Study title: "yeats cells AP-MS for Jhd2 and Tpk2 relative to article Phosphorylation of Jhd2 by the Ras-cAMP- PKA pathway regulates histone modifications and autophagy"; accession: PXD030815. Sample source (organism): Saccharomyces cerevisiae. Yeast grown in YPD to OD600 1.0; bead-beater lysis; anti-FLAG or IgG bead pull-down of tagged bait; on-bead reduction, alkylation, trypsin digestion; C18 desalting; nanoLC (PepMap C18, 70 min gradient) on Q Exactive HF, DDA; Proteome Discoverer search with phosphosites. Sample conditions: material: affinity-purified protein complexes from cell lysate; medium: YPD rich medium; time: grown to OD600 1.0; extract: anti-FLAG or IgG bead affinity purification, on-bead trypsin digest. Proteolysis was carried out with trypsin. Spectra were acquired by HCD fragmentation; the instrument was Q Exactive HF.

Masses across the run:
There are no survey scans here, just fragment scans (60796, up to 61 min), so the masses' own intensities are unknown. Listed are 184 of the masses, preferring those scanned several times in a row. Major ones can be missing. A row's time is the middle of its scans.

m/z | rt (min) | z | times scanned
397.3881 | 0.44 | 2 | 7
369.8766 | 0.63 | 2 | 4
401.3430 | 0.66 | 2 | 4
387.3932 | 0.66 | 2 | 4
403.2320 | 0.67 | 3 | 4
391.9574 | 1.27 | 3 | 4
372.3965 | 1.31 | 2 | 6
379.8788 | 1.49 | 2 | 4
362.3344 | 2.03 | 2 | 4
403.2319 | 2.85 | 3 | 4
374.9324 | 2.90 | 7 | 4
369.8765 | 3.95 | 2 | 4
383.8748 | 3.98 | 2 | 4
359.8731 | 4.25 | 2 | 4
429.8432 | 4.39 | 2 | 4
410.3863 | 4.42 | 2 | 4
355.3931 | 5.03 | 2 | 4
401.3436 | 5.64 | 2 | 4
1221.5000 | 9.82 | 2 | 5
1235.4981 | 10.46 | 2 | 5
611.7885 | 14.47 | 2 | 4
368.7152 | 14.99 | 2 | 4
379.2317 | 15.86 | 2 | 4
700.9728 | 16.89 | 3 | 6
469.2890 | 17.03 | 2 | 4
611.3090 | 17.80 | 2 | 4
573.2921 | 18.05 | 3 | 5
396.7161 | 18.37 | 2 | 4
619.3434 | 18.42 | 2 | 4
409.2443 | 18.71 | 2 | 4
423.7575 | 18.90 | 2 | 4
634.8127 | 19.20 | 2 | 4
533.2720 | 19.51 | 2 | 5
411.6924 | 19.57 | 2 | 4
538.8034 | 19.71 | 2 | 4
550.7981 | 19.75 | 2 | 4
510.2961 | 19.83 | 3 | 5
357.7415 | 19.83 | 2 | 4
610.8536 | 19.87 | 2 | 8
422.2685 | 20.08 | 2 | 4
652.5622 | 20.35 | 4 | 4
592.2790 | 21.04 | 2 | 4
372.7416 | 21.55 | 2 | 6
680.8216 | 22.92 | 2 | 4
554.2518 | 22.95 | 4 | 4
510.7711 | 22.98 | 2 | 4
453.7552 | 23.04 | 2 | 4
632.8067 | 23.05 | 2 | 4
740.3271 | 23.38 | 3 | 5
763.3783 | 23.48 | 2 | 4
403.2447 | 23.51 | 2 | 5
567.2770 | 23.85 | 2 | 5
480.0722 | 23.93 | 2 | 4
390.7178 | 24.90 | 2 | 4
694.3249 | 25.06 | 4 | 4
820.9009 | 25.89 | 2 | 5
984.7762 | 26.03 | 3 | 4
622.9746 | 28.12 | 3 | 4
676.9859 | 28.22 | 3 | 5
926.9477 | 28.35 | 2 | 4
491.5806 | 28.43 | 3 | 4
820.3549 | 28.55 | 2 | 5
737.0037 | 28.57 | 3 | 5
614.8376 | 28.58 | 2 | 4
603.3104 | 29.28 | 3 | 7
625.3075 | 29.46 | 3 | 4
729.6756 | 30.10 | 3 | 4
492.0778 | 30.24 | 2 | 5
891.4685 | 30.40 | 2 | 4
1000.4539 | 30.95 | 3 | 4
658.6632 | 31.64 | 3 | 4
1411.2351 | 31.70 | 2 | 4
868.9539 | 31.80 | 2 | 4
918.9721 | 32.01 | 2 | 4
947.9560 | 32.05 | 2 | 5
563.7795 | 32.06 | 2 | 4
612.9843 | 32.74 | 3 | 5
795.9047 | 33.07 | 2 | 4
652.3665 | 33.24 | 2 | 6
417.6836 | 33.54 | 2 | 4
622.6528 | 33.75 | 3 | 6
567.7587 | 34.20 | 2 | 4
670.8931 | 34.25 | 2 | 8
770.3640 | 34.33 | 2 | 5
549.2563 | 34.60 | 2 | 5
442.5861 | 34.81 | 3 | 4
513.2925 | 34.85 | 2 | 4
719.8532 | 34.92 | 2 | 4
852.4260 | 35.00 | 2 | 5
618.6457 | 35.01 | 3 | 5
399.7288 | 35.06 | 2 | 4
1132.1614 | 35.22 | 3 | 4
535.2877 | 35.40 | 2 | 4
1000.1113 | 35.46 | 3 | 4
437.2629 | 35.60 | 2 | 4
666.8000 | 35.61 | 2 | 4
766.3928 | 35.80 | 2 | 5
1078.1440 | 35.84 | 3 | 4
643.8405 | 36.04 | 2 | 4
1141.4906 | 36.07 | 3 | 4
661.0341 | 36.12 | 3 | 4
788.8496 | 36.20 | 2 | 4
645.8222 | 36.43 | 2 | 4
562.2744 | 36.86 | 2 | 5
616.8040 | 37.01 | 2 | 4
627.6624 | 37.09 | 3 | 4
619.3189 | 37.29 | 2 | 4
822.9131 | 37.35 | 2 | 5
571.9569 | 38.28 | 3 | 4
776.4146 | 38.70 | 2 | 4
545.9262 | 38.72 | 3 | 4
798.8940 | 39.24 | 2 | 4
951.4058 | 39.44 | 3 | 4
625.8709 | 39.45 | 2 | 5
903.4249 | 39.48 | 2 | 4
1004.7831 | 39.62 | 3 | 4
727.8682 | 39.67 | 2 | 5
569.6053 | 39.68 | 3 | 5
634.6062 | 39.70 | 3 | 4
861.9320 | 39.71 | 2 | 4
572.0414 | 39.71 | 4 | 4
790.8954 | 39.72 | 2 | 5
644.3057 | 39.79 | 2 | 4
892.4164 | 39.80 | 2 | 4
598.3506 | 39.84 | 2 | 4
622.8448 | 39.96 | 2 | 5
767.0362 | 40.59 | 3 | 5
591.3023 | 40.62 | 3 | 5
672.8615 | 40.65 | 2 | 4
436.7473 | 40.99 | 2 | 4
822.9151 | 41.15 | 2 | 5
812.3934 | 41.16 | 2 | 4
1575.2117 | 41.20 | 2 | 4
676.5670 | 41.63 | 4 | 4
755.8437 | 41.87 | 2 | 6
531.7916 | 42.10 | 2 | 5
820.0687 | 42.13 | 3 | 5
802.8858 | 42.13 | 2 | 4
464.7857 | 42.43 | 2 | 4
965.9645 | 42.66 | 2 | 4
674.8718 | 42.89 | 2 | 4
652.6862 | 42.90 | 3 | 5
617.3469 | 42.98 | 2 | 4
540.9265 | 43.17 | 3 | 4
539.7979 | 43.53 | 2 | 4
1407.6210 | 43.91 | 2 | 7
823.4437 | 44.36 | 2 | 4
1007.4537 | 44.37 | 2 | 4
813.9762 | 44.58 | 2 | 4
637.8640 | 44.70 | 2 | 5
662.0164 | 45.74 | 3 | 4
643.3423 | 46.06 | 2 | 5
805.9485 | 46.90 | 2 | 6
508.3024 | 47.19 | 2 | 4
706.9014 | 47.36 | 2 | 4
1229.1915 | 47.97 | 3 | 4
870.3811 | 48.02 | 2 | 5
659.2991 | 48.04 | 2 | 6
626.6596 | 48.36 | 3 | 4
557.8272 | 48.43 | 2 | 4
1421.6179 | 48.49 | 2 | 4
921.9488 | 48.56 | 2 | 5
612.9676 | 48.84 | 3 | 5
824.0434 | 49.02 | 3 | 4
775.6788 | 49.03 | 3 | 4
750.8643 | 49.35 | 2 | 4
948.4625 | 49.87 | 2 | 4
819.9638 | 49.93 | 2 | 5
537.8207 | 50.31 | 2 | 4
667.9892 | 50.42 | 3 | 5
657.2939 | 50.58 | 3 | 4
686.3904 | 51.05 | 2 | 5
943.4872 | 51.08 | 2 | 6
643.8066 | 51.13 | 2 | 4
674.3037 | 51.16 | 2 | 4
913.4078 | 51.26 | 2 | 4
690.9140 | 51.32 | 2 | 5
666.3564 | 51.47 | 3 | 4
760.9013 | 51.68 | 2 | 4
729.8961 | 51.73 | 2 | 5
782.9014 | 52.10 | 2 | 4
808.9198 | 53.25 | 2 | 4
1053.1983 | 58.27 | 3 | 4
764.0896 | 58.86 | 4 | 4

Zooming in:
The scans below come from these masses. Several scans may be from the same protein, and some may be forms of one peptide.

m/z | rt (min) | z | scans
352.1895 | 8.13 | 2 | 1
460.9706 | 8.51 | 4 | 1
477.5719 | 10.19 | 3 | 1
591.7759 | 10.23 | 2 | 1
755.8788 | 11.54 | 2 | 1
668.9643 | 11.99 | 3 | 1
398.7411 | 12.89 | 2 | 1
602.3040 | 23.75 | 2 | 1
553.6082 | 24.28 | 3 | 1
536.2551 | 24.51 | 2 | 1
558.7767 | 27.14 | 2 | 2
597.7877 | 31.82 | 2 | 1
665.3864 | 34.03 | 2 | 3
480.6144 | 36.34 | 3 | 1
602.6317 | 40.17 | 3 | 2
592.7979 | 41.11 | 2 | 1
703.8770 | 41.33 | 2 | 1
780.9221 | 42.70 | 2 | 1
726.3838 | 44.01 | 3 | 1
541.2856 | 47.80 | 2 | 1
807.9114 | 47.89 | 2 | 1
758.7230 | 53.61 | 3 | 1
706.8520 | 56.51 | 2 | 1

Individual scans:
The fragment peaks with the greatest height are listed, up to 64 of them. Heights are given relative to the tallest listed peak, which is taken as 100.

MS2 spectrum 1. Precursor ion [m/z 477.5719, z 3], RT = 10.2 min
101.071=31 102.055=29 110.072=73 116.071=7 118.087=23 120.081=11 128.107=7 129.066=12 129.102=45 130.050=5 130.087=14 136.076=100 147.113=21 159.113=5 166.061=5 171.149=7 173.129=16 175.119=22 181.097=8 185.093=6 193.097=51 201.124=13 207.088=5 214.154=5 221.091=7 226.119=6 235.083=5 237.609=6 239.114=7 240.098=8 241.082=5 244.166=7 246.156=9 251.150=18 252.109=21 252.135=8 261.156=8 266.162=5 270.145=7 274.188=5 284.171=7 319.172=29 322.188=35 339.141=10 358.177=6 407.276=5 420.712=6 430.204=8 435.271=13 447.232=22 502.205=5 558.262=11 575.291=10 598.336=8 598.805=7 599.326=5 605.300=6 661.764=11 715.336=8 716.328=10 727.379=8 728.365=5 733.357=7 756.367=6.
Fragment assignments: 175.119 y1 +R; 319.172 y3 +GS; 447.232 y4 +Q; 575.291 y5 +Q; 251.150 b2 +IH; 322.188 b3 +A; 435.271 b4 +I; 598.336 b5 +Y; 727.379 b6 +E; 430.204 y4-NH3; 558.262 y5-NH3; 407.276 a4; 101.071 immonium Q; 102.055 immonium E; 110.072 immonium H; 136.076 immonium Y
Sequences that fit:
1. IHAIYEEQQGSR, probability 99%
From: Transposon Ty1-DR6 Gag-Pol polyprotein (TY1B-DR6, P0C2I3) (or a close relative)

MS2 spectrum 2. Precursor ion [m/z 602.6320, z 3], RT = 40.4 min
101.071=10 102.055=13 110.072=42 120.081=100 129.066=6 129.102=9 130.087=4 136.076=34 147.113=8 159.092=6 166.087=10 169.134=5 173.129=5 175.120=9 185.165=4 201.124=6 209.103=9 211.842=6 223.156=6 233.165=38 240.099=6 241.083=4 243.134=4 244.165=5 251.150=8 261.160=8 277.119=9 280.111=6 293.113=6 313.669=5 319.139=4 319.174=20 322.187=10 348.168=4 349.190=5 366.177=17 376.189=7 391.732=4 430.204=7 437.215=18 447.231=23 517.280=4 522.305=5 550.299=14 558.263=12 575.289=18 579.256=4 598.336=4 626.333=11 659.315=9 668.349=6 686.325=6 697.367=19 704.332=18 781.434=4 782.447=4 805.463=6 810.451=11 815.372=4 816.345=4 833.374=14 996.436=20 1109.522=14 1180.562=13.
Relative to scan 1, this peptide measures about 375.18 Da heavier. Recurring here: that scan's y1, y3, y4 and y5. Shifted by that mass: scan 1's b2 to 626.333 (b5 here), b3 to 697.367 (b6 here), b4 to 810.451 (b7 here).
Fragment assignments: 175.120 y1 +R; 319.174 y3 +GS; 447.231 y4 +Q; 575.289 y5 +Q; 704.332 y6 +E; 833.374 y7 +E; 996.436 y8 +Y; 1109.522 y9 +I; 1180.562 y10 +A; 659.315 y11++ +H; 261.160 b2 +FL; 376.189 b3 +D; 626.333 b5 +IH; 313.669 b5++; 697.367 b6 +A; 349.190 b6++; 810.451 b7 +I; 430.204 y4-NH3; 558.263 y5-NH3; 686.325 y6-H2O; 815.372 y7-H2O; 816.345 y7-NH3; 233.165 a2; 598.336 a5; 209.103 internal HA; 223.156 internal IH-CO; 251.150 internal IH; 293.113 internal YE; 322.187 internal IHA; 366.177 internal DIH; 437.215 internal DIHA; 101.071 immonium Q; 102.055 immonium E; 110.072 immonium H; 120.081 immonium F; 136.076 immonium Y
Sequences that fit:
1. FLDIHAIYEEQQGSR, probability 99%
From: Transposon Ty1-DR6 Gag-Pol polyprotein (TY1B-DR6, P0C2I3) (or a close relative)

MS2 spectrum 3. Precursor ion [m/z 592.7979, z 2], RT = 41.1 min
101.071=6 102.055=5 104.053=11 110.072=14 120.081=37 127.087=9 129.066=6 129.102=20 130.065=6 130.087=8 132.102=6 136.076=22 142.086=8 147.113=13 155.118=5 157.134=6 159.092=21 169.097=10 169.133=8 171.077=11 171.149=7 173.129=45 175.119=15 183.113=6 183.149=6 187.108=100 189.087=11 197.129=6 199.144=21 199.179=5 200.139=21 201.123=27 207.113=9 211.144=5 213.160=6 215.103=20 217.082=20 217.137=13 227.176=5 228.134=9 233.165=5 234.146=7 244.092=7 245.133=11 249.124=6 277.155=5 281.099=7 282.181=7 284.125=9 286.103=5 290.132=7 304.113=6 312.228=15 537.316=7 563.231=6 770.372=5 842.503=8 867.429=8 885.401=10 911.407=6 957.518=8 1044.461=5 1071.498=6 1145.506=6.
Fragment assignments: 147.113 y1 +K; 770.372 y6; 885.401 y7 +D; 1071.498 y9 +SV; 201.123 b2 +LS; 129.102 y1-H2O; 130.087 y1-NH3; 183.113 b2-H2O; 282.181 b3-H2O; 173.129 a2; 104.053 immonium M; 136.076 immonium Y
Sequences that fit:
1. LSVDYTDIMK, probability 90%
From: Transposon Ty1-DR6 Gag-Pol polyprotein (TY1B-DR6, P0C2I3) (or a close relative)

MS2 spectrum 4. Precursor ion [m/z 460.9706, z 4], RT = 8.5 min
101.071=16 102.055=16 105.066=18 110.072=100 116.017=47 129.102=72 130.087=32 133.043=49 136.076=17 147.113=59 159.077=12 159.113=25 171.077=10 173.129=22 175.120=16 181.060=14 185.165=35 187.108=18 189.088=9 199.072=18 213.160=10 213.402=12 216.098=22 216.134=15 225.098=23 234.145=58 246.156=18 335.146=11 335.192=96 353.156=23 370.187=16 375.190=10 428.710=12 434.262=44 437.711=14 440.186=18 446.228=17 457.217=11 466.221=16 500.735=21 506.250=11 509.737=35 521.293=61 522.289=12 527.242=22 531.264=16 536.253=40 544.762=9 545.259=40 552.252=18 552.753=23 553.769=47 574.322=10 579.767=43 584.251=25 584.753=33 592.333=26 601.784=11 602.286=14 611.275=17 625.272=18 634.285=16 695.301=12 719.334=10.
Fragment assignments: 147.113 y1 +K; 234.145 y2 +S; 335.192 y3 +T; 434.262 y4 +V; 521.293 y5 +S; 592.333 y6 +A; 552.753 y11++; 216.098 b2 +SQ; 353.156 b3 +H; 440.186 b4 +S; 437.711 b8++; 466.221 b9++ +G; 509.737 b10++ +S; 545.259 b11++ +A; 625.272 b12++ +C[Carbamidomethyl]; 129.102 y1-H2O; 130.087 y1-NH3; 216.134 y2-H2O; 574.322 y6-H2O; 199.072 b2-NH3; 335.146 b3-H2O; 428.710 b8-H2O++; 457.217 b9-H2O++; 500.735 b10-H2O++; 536.253 b11-H2O++; 695.301 b14-H2O++; 159.077 internal SA; 159.113 internal SV-CO; 171.077 internal TS-H2O; 187.108 internal SV; 189.088 internal TS; 225.098 internal HS; 101.071 immonium Q; 110.072 immonium H; 133.043 immonium C(cam)
Sequences that fit:
1. SQHSPISHGSAC[Carbamidomethyl]ASVTSK, probability 99%
From: Transposon Ty1-DR6 Gag-Pol polyprotein (TY1B-DR6, P0C2I3) (or a close relative)

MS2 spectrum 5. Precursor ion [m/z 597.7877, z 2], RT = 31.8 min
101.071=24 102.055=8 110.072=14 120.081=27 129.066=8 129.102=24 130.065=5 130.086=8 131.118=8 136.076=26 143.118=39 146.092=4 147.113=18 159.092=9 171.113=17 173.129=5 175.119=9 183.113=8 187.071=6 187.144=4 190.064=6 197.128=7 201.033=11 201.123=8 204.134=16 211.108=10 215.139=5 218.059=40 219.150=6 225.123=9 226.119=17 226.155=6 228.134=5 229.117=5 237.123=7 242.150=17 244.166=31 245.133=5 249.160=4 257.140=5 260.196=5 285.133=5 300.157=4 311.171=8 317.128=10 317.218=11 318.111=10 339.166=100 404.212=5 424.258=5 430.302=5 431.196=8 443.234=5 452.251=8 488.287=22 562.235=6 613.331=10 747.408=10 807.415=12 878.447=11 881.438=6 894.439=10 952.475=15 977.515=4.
Fragment assignments: 147.113 y1 +K; 204.134 y2 +G; 317.218 y3 +I; 430.302 y4 +L; 747.408 y7 +GEM; 878.447 y8 +M; 977.515 y9 +V; 218.059 b2 +GC[Carbamidomethyl]; 317.128 b3 +V; 129.102 y1-H2O; 130.086 y1-NH3; 190.064 a2; 102.055 immonium E
Sequences that fit:
1. GC[Carbamidomethyl]VMGEMLIGK, probability 99%
From: Protein kinase MCK1 (MCK1, P21965)

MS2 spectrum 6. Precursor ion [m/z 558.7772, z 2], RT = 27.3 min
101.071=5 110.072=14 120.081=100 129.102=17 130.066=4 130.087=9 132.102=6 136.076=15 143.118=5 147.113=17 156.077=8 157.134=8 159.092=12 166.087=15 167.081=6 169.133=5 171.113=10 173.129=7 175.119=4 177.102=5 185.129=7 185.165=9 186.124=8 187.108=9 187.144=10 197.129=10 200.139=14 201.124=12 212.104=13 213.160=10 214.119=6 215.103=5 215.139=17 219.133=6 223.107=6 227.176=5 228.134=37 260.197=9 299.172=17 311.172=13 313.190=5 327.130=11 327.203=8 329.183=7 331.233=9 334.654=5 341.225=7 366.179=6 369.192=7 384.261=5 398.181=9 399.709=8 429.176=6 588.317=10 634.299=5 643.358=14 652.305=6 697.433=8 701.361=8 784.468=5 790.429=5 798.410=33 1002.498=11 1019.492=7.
Fragment assignments: 147.113 y1 +K; 643.358 y5; 790.429 y6 +F; 1019.492 y8 +ND; 212.104 b2 +PN; 327.130 b3 +D; 129.102 y1-H2O; 130.087 y1-NH3; 398.181 internal PNW; 120.081 immonium F; 159.092 immonium W
Sequences that fit:
1. PNDFPNWVK, probability 75%
From: Transposon Ty1-DR6 Gag-Pol polyprotein (TY1B-DR6, P0C2I3) (or a close relative), if the peptide is right

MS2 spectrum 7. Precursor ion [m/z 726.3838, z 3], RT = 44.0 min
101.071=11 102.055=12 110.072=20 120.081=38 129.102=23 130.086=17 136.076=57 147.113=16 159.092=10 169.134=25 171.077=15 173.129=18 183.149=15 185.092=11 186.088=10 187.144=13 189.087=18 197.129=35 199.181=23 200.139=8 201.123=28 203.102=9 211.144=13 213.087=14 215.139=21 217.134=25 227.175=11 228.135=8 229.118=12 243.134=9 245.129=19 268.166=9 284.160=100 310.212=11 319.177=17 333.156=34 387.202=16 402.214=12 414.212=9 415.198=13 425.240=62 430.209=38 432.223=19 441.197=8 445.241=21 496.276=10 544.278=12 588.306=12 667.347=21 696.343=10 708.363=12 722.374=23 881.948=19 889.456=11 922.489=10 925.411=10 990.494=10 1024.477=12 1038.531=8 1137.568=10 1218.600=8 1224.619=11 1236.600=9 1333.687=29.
Fragment assignments: 147.113 y1 +K; 445.241 y4 +PNS; 696.343 y6 +HN; 925.411 y8 +ND; 1024.477 y9 +V; 1137.568 y10 +I; 1333.687 y12 +PV; 667.347 y12++; 881.948 y16++; 189.087 b2 +ST; 129.102 y1-H2O; 130.086 y1-NH3; 722.374 y13-H2O++; 171.077 b2-H2O; 284.160 b3-H2O; 310.212 internal PVI; 333.156 internal FGQ; 430.209 internal PFGQ; 101.071 immonium Q; 110.072 immonium H; 120.081 immonium F
Sequences that fit:
1. STLLPFGQPVIVNDHNPNSK, probability 90%
From: Transposon Ty1-DR6 Gag-Pol polyprotein (TY1B-DR6, P0C2I3) (or a close relative)

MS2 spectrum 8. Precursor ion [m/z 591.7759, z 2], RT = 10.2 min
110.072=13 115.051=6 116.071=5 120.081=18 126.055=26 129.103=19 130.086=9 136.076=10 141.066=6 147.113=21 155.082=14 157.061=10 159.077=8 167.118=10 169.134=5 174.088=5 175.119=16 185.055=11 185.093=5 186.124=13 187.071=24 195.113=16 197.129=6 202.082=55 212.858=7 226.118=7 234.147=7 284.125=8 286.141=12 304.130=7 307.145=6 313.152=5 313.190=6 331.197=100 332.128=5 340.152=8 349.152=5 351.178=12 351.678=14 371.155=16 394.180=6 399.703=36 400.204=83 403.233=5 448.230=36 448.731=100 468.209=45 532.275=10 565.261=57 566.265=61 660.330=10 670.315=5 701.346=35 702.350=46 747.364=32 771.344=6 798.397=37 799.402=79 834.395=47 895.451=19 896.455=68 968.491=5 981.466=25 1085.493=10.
Fragment assignments: 175.119 y1 +R; 403.233 y3 +VE; 532.275 y4 +E; 660.330 y5 +Q; 747.364 y6 +S; 834.395 y7 +S; 981.466 y8 +F; 202.082 b2 +SN; 349.152 b3 +F; 185.055 b2-NH3; 332.128 b3-NH3; 174.088 a2; 120.081 immonium F
Sequences that fit:
1. SNFSSQEVER, probability 90%
From: Actin-related protein 2/3 complex subunit 4 (ARC19, P33204)

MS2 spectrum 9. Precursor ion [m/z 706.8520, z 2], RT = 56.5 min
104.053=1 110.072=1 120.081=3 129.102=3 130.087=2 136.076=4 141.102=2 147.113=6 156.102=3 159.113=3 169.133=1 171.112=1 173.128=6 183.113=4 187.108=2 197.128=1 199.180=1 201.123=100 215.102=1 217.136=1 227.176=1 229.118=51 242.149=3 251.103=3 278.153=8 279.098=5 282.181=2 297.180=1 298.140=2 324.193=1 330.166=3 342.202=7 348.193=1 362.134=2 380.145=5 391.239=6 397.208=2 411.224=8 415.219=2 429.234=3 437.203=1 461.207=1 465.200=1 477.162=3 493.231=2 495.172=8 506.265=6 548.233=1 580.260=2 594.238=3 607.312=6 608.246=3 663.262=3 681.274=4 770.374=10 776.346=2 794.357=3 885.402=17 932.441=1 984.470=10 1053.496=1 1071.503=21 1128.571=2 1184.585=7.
Relative to scan 3, this peptide measures about 228.11 Da heavier. Shared peaks include scan 3's y1, y6, y7 and y9. Shifted by that mass: scan 3's b2 to 429.234 (b4 here).
Fragment assignments: 147.113 y1 +K; 278.153 y2 +M; 391.239 y3 +I; 506.265 y4 +D; 607.312 y5 +T; 770.374 y6 +Y; 885.402 y7 +D; 984.470 y8 +V; 1071.503 y9 +S; 1184.585 y10 +L; 229.118 b2 +DI; 342.202 b3 +L; 429.234 b4 +S; 129.102 y1-H2O; 130.087 y1-NH3; 1053.496 y9-H2O; 324.193 b3-H2O; 411.224 b4-H2O; 201.123 a2; 159.113 internal SV-CO; 187.108 internal SV; 199.180 internal IL-CO; 215.102 internal VD; 227.176 internal IL; 251.103 internal DY-CO; 279.098 internal DY; 330.166 internal TDI; 362.134 internal DYT-H2O; 380.145 internal DYT; 415.219 internal LSVD; 461.207 internal TDIM; 465.200 internal SVDY; 493.231 internal YTDI; 495.172 internal DYTD; 104.053 immonium M; 136.076 immonium Y
Sequences that fit:
1. DILSVDYTDIMK, probability 99%
From: Transposon Ty1-DR6 Gag-Pol polyprotein (TY1B-DR6, P0C2I3) (or a close relative)

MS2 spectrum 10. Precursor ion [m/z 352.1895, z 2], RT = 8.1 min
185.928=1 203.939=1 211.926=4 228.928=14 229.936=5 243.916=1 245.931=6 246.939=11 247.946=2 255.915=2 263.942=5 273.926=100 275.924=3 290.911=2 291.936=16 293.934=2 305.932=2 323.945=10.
Fragment assignments: -
Sequences that fit:
1. GSAELAR, probability 45%
From: Dynamin-related protein DNM1 (DNM1, P54861), if the peptide is right

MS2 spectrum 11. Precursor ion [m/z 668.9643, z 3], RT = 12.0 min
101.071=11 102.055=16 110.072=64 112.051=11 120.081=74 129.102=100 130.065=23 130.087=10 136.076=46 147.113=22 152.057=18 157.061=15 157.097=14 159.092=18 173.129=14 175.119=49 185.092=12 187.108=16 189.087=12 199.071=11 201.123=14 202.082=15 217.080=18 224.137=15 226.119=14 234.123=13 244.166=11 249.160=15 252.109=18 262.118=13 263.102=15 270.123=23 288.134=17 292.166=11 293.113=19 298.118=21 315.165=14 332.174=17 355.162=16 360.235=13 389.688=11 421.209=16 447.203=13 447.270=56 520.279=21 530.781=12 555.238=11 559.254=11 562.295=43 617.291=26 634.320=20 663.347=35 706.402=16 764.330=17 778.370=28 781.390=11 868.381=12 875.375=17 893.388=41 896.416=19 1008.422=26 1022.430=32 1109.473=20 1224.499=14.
Fragment assignments: 175.119 y1 +R; 360.235 y3 +GK; 447.270 y4 +S; 224.137 y4++; 562.295 y5 +D; 663.347 y6 +T; 332.174 y6++; 778.370 y7 +D; 389.688 y7++; 893.388 y8 +D; 447.203 y8++; 1008.422 y9 +D; 1109.473 y10 +T; 555.238 y10++; 1224.499 y11 +D; 292.166 b2 +KY; 421.209 b3 +E; 520.279 b4 +V; 634.320 b5 +N; 781.390 b6 +F; 896.416 b7 +D; 617.291 b5-NH3; 189.087 internal DT-CO; 199.071 internal DT-H2O; 217.080 internal DT; 234.123 internal NF-CO; 262.118 internal NF; 263.102 internal FD; 293.113 internal YE; 102.055 immonium E; 120.081 immonium F; 136.076 immonium Y
Sequences that fit:
1. KYEVNFDTDDDTDSGKR, probability 99%
From: Protein BCP1 (BCP1, Q06338)

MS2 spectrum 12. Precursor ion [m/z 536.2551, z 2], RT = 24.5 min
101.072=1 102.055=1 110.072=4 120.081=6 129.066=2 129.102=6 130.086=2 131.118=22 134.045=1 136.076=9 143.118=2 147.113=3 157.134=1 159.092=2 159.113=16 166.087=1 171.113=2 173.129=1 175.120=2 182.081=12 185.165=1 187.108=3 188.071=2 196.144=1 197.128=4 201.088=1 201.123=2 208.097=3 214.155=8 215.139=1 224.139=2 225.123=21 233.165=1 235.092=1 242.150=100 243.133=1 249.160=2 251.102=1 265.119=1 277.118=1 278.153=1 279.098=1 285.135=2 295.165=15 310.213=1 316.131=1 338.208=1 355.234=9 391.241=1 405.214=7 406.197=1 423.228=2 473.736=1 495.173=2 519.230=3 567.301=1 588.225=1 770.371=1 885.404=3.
Against scan 3, the neutral mass is about 113.09 Da lighter. Recurring here: that scan's y1, y6 and y7.
Fragment assignments: 147.113 y1 +K; 278.153 y2 +M; 391.241 y3 +I; 770.371 y6 +YTD; 885.404 y7 +D; 187.108 b2 +SV; 129.102 y1-H2O; 130.086 y1-NH3; 159.113 a2; 136.076 immonium Y
Sequences that fit:
1. SVDYTDIMK, probability 75%
From: Transposon Ty1-DR6 Gag-Pol polyprotein (TY1B-DR6, P0C2I3) (or a close relative), if the peptide is right

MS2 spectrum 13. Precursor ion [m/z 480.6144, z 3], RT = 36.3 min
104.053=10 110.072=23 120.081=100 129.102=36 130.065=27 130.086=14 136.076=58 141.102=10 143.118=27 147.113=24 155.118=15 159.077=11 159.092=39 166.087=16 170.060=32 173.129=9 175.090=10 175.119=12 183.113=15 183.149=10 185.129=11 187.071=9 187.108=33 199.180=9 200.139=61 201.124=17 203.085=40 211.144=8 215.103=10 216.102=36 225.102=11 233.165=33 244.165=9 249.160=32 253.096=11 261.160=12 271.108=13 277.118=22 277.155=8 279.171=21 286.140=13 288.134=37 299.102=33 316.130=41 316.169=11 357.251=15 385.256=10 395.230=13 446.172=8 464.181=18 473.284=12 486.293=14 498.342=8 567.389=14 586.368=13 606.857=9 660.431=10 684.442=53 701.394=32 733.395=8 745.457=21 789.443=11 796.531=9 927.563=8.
Fragment assignments: 147.113 y1 +K; 357.251 y3 +PI; 567.389 y5 +PL; 796.531 y7 +TK; 927.563 y8 +M; 606.857 y11++ +ADV; 129.102 y1-H2O; 130.086 y1-NH3; 200.139 a2; 104.053 immonium M
Sequences that fit:
1. NIADVMTKPLPIK, probability 90%
From: Transposon Ty1-DR6 Gag-Pol polyprotein (TY1B-DR6, P0C2I3) (or a close relative)

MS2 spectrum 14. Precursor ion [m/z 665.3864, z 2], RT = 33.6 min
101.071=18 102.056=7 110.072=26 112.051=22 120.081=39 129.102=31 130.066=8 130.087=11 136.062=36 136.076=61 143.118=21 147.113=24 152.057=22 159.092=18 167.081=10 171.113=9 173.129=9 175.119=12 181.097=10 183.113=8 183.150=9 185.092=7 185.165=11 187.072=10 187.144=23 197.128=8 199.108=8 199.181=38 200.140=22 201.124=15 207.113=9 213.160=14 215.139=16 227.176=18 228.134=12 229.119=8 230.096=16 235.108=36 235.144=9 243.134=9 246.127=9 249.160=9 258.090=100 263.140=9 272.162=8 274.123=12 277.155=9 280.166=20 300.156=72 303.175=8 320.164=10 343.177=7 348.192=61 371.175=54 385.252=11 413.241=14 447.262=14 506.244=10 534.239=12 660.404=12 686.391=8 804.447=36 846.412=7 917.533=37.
Fragment assignments: 147.113 y1 +K; 804.447 y8; 917.533 y9 +L; 187.072 b2 +AD; 300.156 b3 +L; 413.241 b4 +I; 129.102 y1-H2O; 130.087 y1-NH3; 272.162 a3
Sequences that fit:
1. ADLILGSPTTTIK, probability 99%
From: Protein BCP1 (BCP1, Q06338)

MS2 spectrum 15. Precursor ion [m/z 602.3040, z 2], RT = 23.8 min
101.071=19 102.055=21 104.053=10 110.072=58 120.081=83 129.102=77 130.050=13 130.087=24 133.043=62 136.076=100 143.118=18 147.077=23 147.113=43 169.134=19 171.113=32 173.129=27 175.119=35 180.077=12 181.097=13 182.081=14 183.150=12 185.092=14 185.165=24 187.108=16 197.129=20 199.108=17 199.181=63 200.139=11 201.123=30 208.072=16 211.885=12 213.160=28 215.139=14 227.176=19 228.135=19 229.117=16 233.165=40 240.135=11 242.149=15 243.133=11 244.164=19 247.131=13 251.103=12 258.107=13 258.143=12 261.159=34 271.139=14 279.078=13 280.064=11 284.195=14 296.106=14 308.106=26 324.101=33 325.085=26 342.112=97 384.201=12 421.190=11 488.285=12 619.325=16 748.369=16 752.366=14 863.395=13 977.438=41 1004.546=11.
Fragment assignments: 175.119 y1 +R; 488.285 y4 +ALE; 619.325 y5 +M; 748.369 y6 +E; 863.395 y7 +D; 977.438 y8 +N; 227.176 b2 +LL; 199.181 a2; 102.055 immonium E; 104.053 immonium M
Sequences that fit:
1. LLNDEMALER, probability 90%
From: Spindle assembly checkpoint component MAD1 (MAD1, P40957)

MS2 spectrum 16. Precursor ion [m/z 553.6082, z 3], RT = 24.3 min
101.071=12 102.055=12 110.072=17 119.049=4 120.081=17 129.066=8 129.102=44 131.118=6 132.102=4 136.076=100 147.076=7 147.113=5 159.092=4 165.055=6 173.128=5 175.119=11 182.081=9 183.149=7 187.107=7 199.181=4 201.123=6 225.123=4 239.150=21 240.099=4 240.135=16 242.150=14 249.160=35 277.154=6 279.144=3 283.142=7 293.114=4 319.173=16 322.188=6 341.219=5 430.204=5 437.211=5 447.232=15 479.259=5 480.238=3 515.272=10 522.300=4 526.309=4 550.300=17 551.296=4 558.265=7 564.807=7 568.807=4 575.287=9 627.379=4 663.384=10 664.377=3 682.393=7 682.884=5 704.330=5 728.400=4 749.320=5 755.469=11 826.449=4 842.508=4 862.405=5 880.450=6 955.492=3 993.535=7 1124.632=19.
Against scan 2, this peptide measures about 147.07 Da lighter. Recurring here: scan 2's y1, y3, y4, y5 and y6. Shifted by that mass, divided by the ion's charge: that scan's b5 to 479.259 (b4 here), b5++ to 240.135 (b4++ here), b6 to 550.300 (b5 here), b7 to 663.384 (b6 here).
Fragment assignments: 175.119 y1 +R; 319.173 y3 +GS; 447.232 y4 +Q; 575.287 y5 +Q; 704.330 y6 +E; 479.259 b4; 240.135 b4++; 550.300 b5 +A; 663.384 b6 +I; 826.449 b7 +Y; 955.492 b8 +E; 430.204 y4-NH3; 558.265 y5-NH3; 279.144 y5-H2O++; 201.123 a2; 522.300 a5; 322.188 internal IHA; 437.211 internal DIHA; 101.071 immonium Q; 102.055 immonium E; 110.072 immonium H; 136.076 immonium Y
Sequences that fit:
1. LDIHAIYEEQQGSR, probability 99%
From: Transposon Ty1-DR6 Gag-Pol polyprotein (TY1B-DR6, P0C2I3) (or a close relative)

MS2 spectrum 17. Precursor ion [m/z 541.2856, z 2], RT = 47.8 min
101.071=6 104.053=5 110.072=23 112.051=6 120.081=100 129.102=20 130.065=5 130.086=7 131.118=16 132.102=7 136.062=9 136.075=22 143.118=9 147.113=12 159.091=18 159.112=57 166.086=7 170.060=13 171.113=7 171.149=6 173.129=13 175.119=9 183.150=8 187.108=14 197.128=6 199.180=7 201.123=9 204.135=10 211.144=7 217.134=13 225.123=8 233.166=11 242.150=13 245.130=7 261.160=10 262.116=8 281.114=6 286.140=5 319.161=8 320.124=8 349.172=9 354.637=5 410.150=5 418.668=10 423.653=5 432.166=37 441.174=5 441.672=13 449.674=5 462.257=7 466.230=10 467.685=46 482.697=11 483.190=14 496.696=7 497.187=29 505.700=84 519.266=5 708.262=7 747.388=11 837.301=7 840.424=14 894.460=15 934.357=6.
Fragment assignments: 147.113 y1 +K; 204.135 y2 +G; 319.161 y3 +D; 466.230 y4 +F; 840.424 y7 +FNL; 242.150 b2 +LQ; 129.102 y1-H2O; 130.086 y1-NH3; 187.108 y2-NH3; 225.123 b2-NH3; 320.124 internal FDG; 101.071 immonium Q; 120.081 immonium F
Sequences that fit:
1. LQFNLFDGK, probability 99%
From: Maintenance of telomere capping protein 1 (MTC1, P47018)

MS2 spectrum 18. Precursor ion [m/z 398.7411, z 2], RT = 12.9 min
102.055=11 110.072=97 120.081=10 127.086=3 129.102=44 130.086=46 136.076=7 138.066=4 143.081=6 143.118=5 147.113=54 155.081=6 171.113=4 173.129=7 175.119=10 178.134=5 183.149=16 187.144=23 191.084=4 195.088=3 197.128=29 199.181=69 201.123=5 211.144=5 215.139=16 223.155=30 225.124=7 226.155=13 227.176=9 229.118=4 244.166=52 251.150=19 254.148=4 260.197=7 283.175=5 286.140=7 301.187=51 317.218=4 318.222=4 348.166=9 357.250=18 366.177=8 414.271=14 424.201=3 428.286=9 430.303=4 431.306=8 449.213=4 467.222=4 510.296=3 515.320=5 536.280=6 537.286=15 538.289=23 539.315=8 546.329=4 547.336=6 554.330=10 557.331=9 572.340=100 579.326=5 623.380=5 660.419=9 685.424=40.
Fragment assignments: 147.113 y1 +K; 260.197 y2 +L; 317.218 y3 +G; 546.329 y5 +TQ; 251.150 b2 +HI; 129.102 y1-H2O; 130.086 y1-NH3; 223.155 a2; 110.072 immonium H
Sequences that fit:
1. HITQGLK, probability 90%
From: Inhibitory regulator protein IRA2 (IRA2, P19158)

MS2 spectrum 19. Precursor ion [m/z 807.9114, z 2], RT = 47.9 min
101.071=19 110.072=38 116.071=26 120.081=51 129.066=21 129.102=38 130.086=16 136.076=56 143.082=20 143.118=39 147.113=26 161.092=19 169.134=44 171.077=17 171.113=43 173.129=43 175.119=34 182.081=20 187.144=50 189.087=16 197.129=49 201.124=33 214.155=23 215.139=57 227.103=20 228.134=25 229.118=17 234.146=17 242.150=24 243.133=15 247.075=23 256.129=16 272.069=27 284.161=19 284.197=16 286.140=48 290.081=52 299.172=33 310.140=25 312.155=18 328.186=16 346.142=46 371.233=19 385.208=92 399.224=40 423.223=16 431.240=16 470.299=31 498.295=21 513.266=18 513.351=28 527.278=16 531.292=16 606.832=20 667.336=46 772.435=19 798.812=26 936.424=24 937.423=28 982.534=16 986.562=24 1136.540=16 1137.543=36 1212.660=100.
Fragment assignments: 175.119 y1 +R; 531.292 y4 +EIN; 772.435 y6 +QI; 986.562 y8 +TL; 1212.660 y10 +PE; 606.832 y10++; 290.081 b2 +EC[Carbamidomethyl]; 272.069 b2-H2O; 101.071 immonium Q
Sequences that fit:
1. EC[Carbamidomethyl]LPETLQIEINR, probability 99%
From: Protein kinase MCK1 (MCK1, P21965)

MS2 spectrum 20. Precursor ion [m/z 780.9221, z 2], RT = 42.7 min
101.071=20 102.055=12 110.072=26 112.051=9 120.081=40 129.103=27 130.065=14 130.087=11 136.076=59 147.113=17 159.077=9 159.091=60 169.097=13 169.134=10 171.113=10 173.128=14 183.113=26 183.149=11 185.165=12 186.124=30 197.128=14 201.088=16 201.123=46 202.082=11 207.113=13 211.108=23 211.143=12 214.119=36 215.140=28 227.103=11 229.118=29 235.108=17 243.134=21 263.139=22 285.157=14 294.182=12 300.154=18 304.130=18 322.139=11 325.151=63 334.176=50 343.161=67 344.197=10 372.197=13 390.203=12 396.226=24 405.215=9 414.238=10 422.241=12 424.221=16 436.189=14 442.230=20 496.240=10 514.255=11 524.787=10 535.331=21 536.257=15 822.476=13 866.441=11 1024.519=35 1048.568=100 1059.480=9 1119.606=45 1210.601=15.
Fragment assignments: 147.113 y1 +K; 294.182 y2 +F; 422.241 y3 +Q; 822.476 y7; 1048.568 y9 +PE; 524.787 y9++; 1119.606 y10 +A; 229.118 b2 +EV; 343.161 b3 +N; 442.230 b4 +V; 129.103 y1-H2O; 130.087 y1-NH3; 405.215 y3-NH3; 211.108 b2-H2O; 325.151 b3-H2O; 424.221 b4-H2O; 496.240 b5-NH3; 102.055 a1; 201.123 a2; 414.238 a4; 169.097 internal AP; 171.113 internal VA; 186.124 internal VN-CO; 214.119 internal VN; 227.103 internal PE; 285.157 internal NVA; 101.071 immonium Q; 120.081 immonium F
Sequences that fit:
1. EVNVAPESTVLQFK, probability 90%
From: Ubiquitin domain-containing protein DSK2 (DSK2, P48510)

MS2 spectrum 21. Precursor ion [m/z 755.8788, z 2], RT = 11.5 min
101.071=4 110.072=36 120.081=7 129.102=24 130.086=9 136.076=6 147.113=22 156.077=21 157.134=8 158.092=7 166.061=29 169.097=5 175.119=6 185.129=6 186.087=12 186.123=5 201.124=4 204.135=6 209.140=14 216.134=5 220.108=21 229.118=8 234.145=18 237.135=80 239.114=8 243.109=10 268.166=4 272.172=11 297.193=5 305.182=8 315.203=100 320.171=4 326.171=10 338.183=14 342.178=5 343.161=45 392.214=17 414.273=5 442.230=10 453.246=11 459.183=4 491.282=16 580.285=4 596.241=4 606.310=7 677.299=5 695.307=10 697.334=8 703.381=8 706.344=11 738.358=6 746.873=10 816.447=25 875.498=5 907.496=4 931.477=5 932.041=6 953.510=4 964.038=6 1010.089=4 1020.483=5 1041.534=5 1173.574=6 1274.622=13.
Fragment assignments: 147.113 y1 +K; 234.145 y2 +S; 305.182 y3 +A; 392.214 y4 +S; 491.282 y5 +V; 606.310 y6 +D; 816.447 y8 +PL; 931.477 y9 +D; 1173.574 y11 +NQ; 1274.622 y12 +T; 706.344 y13++ +H; 237.135 b2 +VH; 338.183 b3 +T; 580.285 b5 +NQ; 695.307 b6 +D; 1020.483 b9 +PLD; 129.102 y1-H2O; 130.086 y1-NH3; 216.134 y2-H2O; 697.334 y13-H2O++; 320.171 b3-H2O; 677.299 b6-H2O; 209.140 a2; 746.873 p-H2O++; 201.124 internal LD-CO; 229.118 internal LD; 239.114 internal HT; 243.109 internal NQ; 326.171 internal DPL; 459.183 internal TNQD; 101.071 immonium Q; 110.072 immonium H
Sequences that fit:
1. VHTNQDPLDVSASK, probability 99%
From: Transposon Ty1-DR6 Gag-Pol polyprotein (TY1B-DR6, P0C2I3) (or a close relative)

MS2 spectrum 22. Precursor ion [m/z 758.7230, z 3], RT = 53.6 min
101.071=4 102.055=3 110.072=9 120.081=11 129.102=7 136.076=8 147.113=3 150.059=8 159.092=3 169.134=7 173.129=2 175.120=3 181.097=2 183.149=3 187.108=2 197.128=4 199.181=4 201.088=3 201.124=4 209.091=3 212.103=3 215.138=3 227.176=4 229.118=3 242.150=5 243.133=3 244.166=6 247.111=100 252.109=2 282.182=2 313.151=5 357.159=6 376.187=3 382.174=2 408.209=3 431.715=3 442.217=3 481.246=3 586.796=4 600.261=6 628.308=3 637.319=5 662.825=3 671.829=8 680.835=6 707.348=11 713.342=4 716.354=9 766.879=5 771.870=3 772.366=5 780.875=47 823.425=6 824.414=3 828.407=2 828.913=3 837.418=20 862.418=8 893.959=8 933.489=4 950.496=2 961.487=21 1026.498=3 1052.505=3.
Fragment assignments: 150.059 y1 +M; 247.111 y2 +P; 252.109 b2 +HN; 408.209 b3 +R; 862.418 b7; 431.715 b7++; 961.487 b8 +V; 481.246 b8++; 586.796 b10++ +PN; 637.319 b11++ +T; 680.835 b12++ +S; 716.354 b13++ +A; 780.875 b14++ +E; 837.418 b15++ +L; 893.959 b16++ +L; 950.496 b17++ +L; 357.159 y3-H2O; 628.308 b11-H2O++; 671.829 b12-H2O++; 707.348 b13-H2O++; 771.870 b14-H2O++; 772.366 b14-NH3++; 828.407 b15-H2O++; 933.489 a8; 169.134 internal VP-CO; 197.128 internal VP; 199.181 internal LL-CO; 201.088 internal AE; 201.124 internal EV-CO; 212.103 internal PN; 215.138 internal EL-CO; 227.176 internal LL; 229.118 internal EV; 242.150 internal LQ; 243.133 internal EL; 313.151 internal PNT; 600.261 internal PNTSAE; 101.071 immonium Q; 102.055 immonium E; 110.072 immonium H; 828.913 b15-H2O++ M+1
Sequences that fit:
1. HNRPEVEVPNTSAELLLQPM, probability 99%
From: Actin-related protein 2/3 complex subunit 4 (ARC19, P33204)

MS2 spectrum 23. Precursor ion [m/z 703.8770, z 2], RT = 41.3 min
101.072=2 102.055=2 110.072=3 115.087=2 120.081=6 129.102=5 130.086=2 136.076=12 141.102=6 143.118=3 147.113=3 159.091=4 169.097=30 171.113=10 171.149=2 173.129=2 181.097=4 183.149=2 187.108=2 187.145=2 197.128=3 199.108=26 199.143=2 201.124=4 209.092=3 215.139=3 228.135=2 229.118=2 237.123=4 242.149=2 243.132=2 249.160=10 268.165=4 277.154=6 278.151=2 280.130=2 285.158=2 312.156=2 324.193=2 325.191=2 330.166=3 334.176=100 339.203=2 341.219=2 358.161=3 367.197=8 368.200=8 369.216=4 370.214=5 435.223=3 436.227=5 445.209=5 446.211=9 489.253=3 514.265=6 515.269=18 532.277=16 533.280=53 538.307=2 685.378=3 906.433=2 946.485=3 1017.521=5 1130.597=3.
Fragment assignments: 147.113 y1 +K; 946.485 y8; 1017.521 y9 +A; 1130.597 y10 +I; 277.154 b2 +YL; 129.102 y1-H2O; 130.086 y1-NH3; 249.160 a2; 102.055 immonium E; 136.076 immonium Y
Sequences that fit:
1. YLIADLNENTLK, probability 90%
From: Spindle assembly checkpoint component MAD1 (MAD1, P40957)

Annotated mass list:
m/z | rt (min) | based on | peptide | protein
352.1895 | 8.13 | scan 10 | GSAELAR (only a guess) | DNM1, if the peptide is right
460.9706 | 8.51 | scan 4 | SQHSPISHGSAC[Carbamidomethyl]ASVTSK | TY1B-DR6 (or a close relative)
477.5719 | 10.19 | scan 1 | IHAIYEEQQGSR | TY1B-DR6 (or a close relative)
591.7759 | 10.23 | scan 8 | SNFSSQEVER | ARC19
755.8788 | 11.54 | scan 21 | VHTNQDPLDVSASK | TY1B-DR6 (or a close relative)
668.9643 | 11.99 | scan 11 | KYEVNFDTDDDTDSGKR | BCP1
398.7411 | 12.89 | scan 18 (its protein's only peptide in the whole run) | HITQGLK | IRA2 (rests on one peptide)
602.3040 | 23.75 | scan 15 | LLNDEMALER | MAD1
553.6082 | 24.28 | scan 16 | LDIHAIYEEQQGSR | TY1B-DR6 (or a close relative)
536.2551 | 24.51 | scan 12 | SVDYTDIMK (uncertain) | TY1B-DR6 (or a close relative), if the peptide is right
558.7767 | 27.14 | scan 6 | PNDFPNWVK (uncertain) | TY1B-DR6 (or a close relative), if the peptide is right
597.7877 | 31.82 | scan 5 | GC[Carbamidomethyl]VMGEMLIGK | MCK1
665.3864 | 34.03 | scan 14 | ADLILGSPTTTIK | BCP1
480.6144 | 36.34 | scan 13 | NIADVMTKPLPIK | TY1B-DR6 (or a close relative)
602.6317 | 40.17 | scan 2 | FLDIHAIYEEQQGSR | TY1B-DR6 (or a close relative)
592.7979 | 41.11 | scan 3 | LSVDYTDIMK | TY1B-DR6 (or a close relative)
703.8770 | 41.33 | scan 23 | YLIADLNENTLK | MAD1
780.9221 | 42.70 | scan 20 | EVNVAPESTVLQFK | DSK2
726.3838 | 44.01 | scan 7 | STLLPFGQPVIVNDHNPNSK | TY1B-DR6 (or a close relative)
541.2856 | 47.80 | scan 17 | LQFNLFDGK | MTC1
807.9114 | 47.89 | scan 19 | EC[Carbamidomethyl]LPETLQIEINR | MCK1
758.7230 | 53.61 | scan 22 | HNRPEVEVPNTSAELLLQPM | ARC19
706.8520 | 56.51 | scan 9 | DILSVDYTDIMK | TY1B-DR6 (or a close relative)

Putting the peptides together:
- Scans 1, 2, 3, 4, 7, 9, 13, 16 and 21: 9 peptides of Transposon Ty1-DR6 Gag-Pol polyprotein (TY1B-DR6, P0C2I3). These scans cover residues 7-24, 26-39, 239-250, 340-354, 831-850 and 1732-1744 of its 1755 residues. Each could also come from a close relative. Scans 6 and 12 may belong here too.
- Scans 5 and 19: 2 peptides of Protein kinase MCK1 (MCK1, P21965). These scans cover residues 116-128 and 227-237 of its 375 residues.
- Scans 8 and 22: 2 peptides of Actin-related protein 2/3 complex subunit 4 (ARC19, P33204). These scans cover residues 23-52 of its 171 residues.
- Scans 11 and 14: 2 peptides of Protein BCP1 (BCP1, Q06338). These scans cover residues 89-101 and 198-214 of its 283 residues.
- Scans 15 and 23: 2 peptides of Spindle assembly checkpoint component MAD1 (MAD1, P40957). These scans cover residues 406-415 and 696-707 of its 749 residues.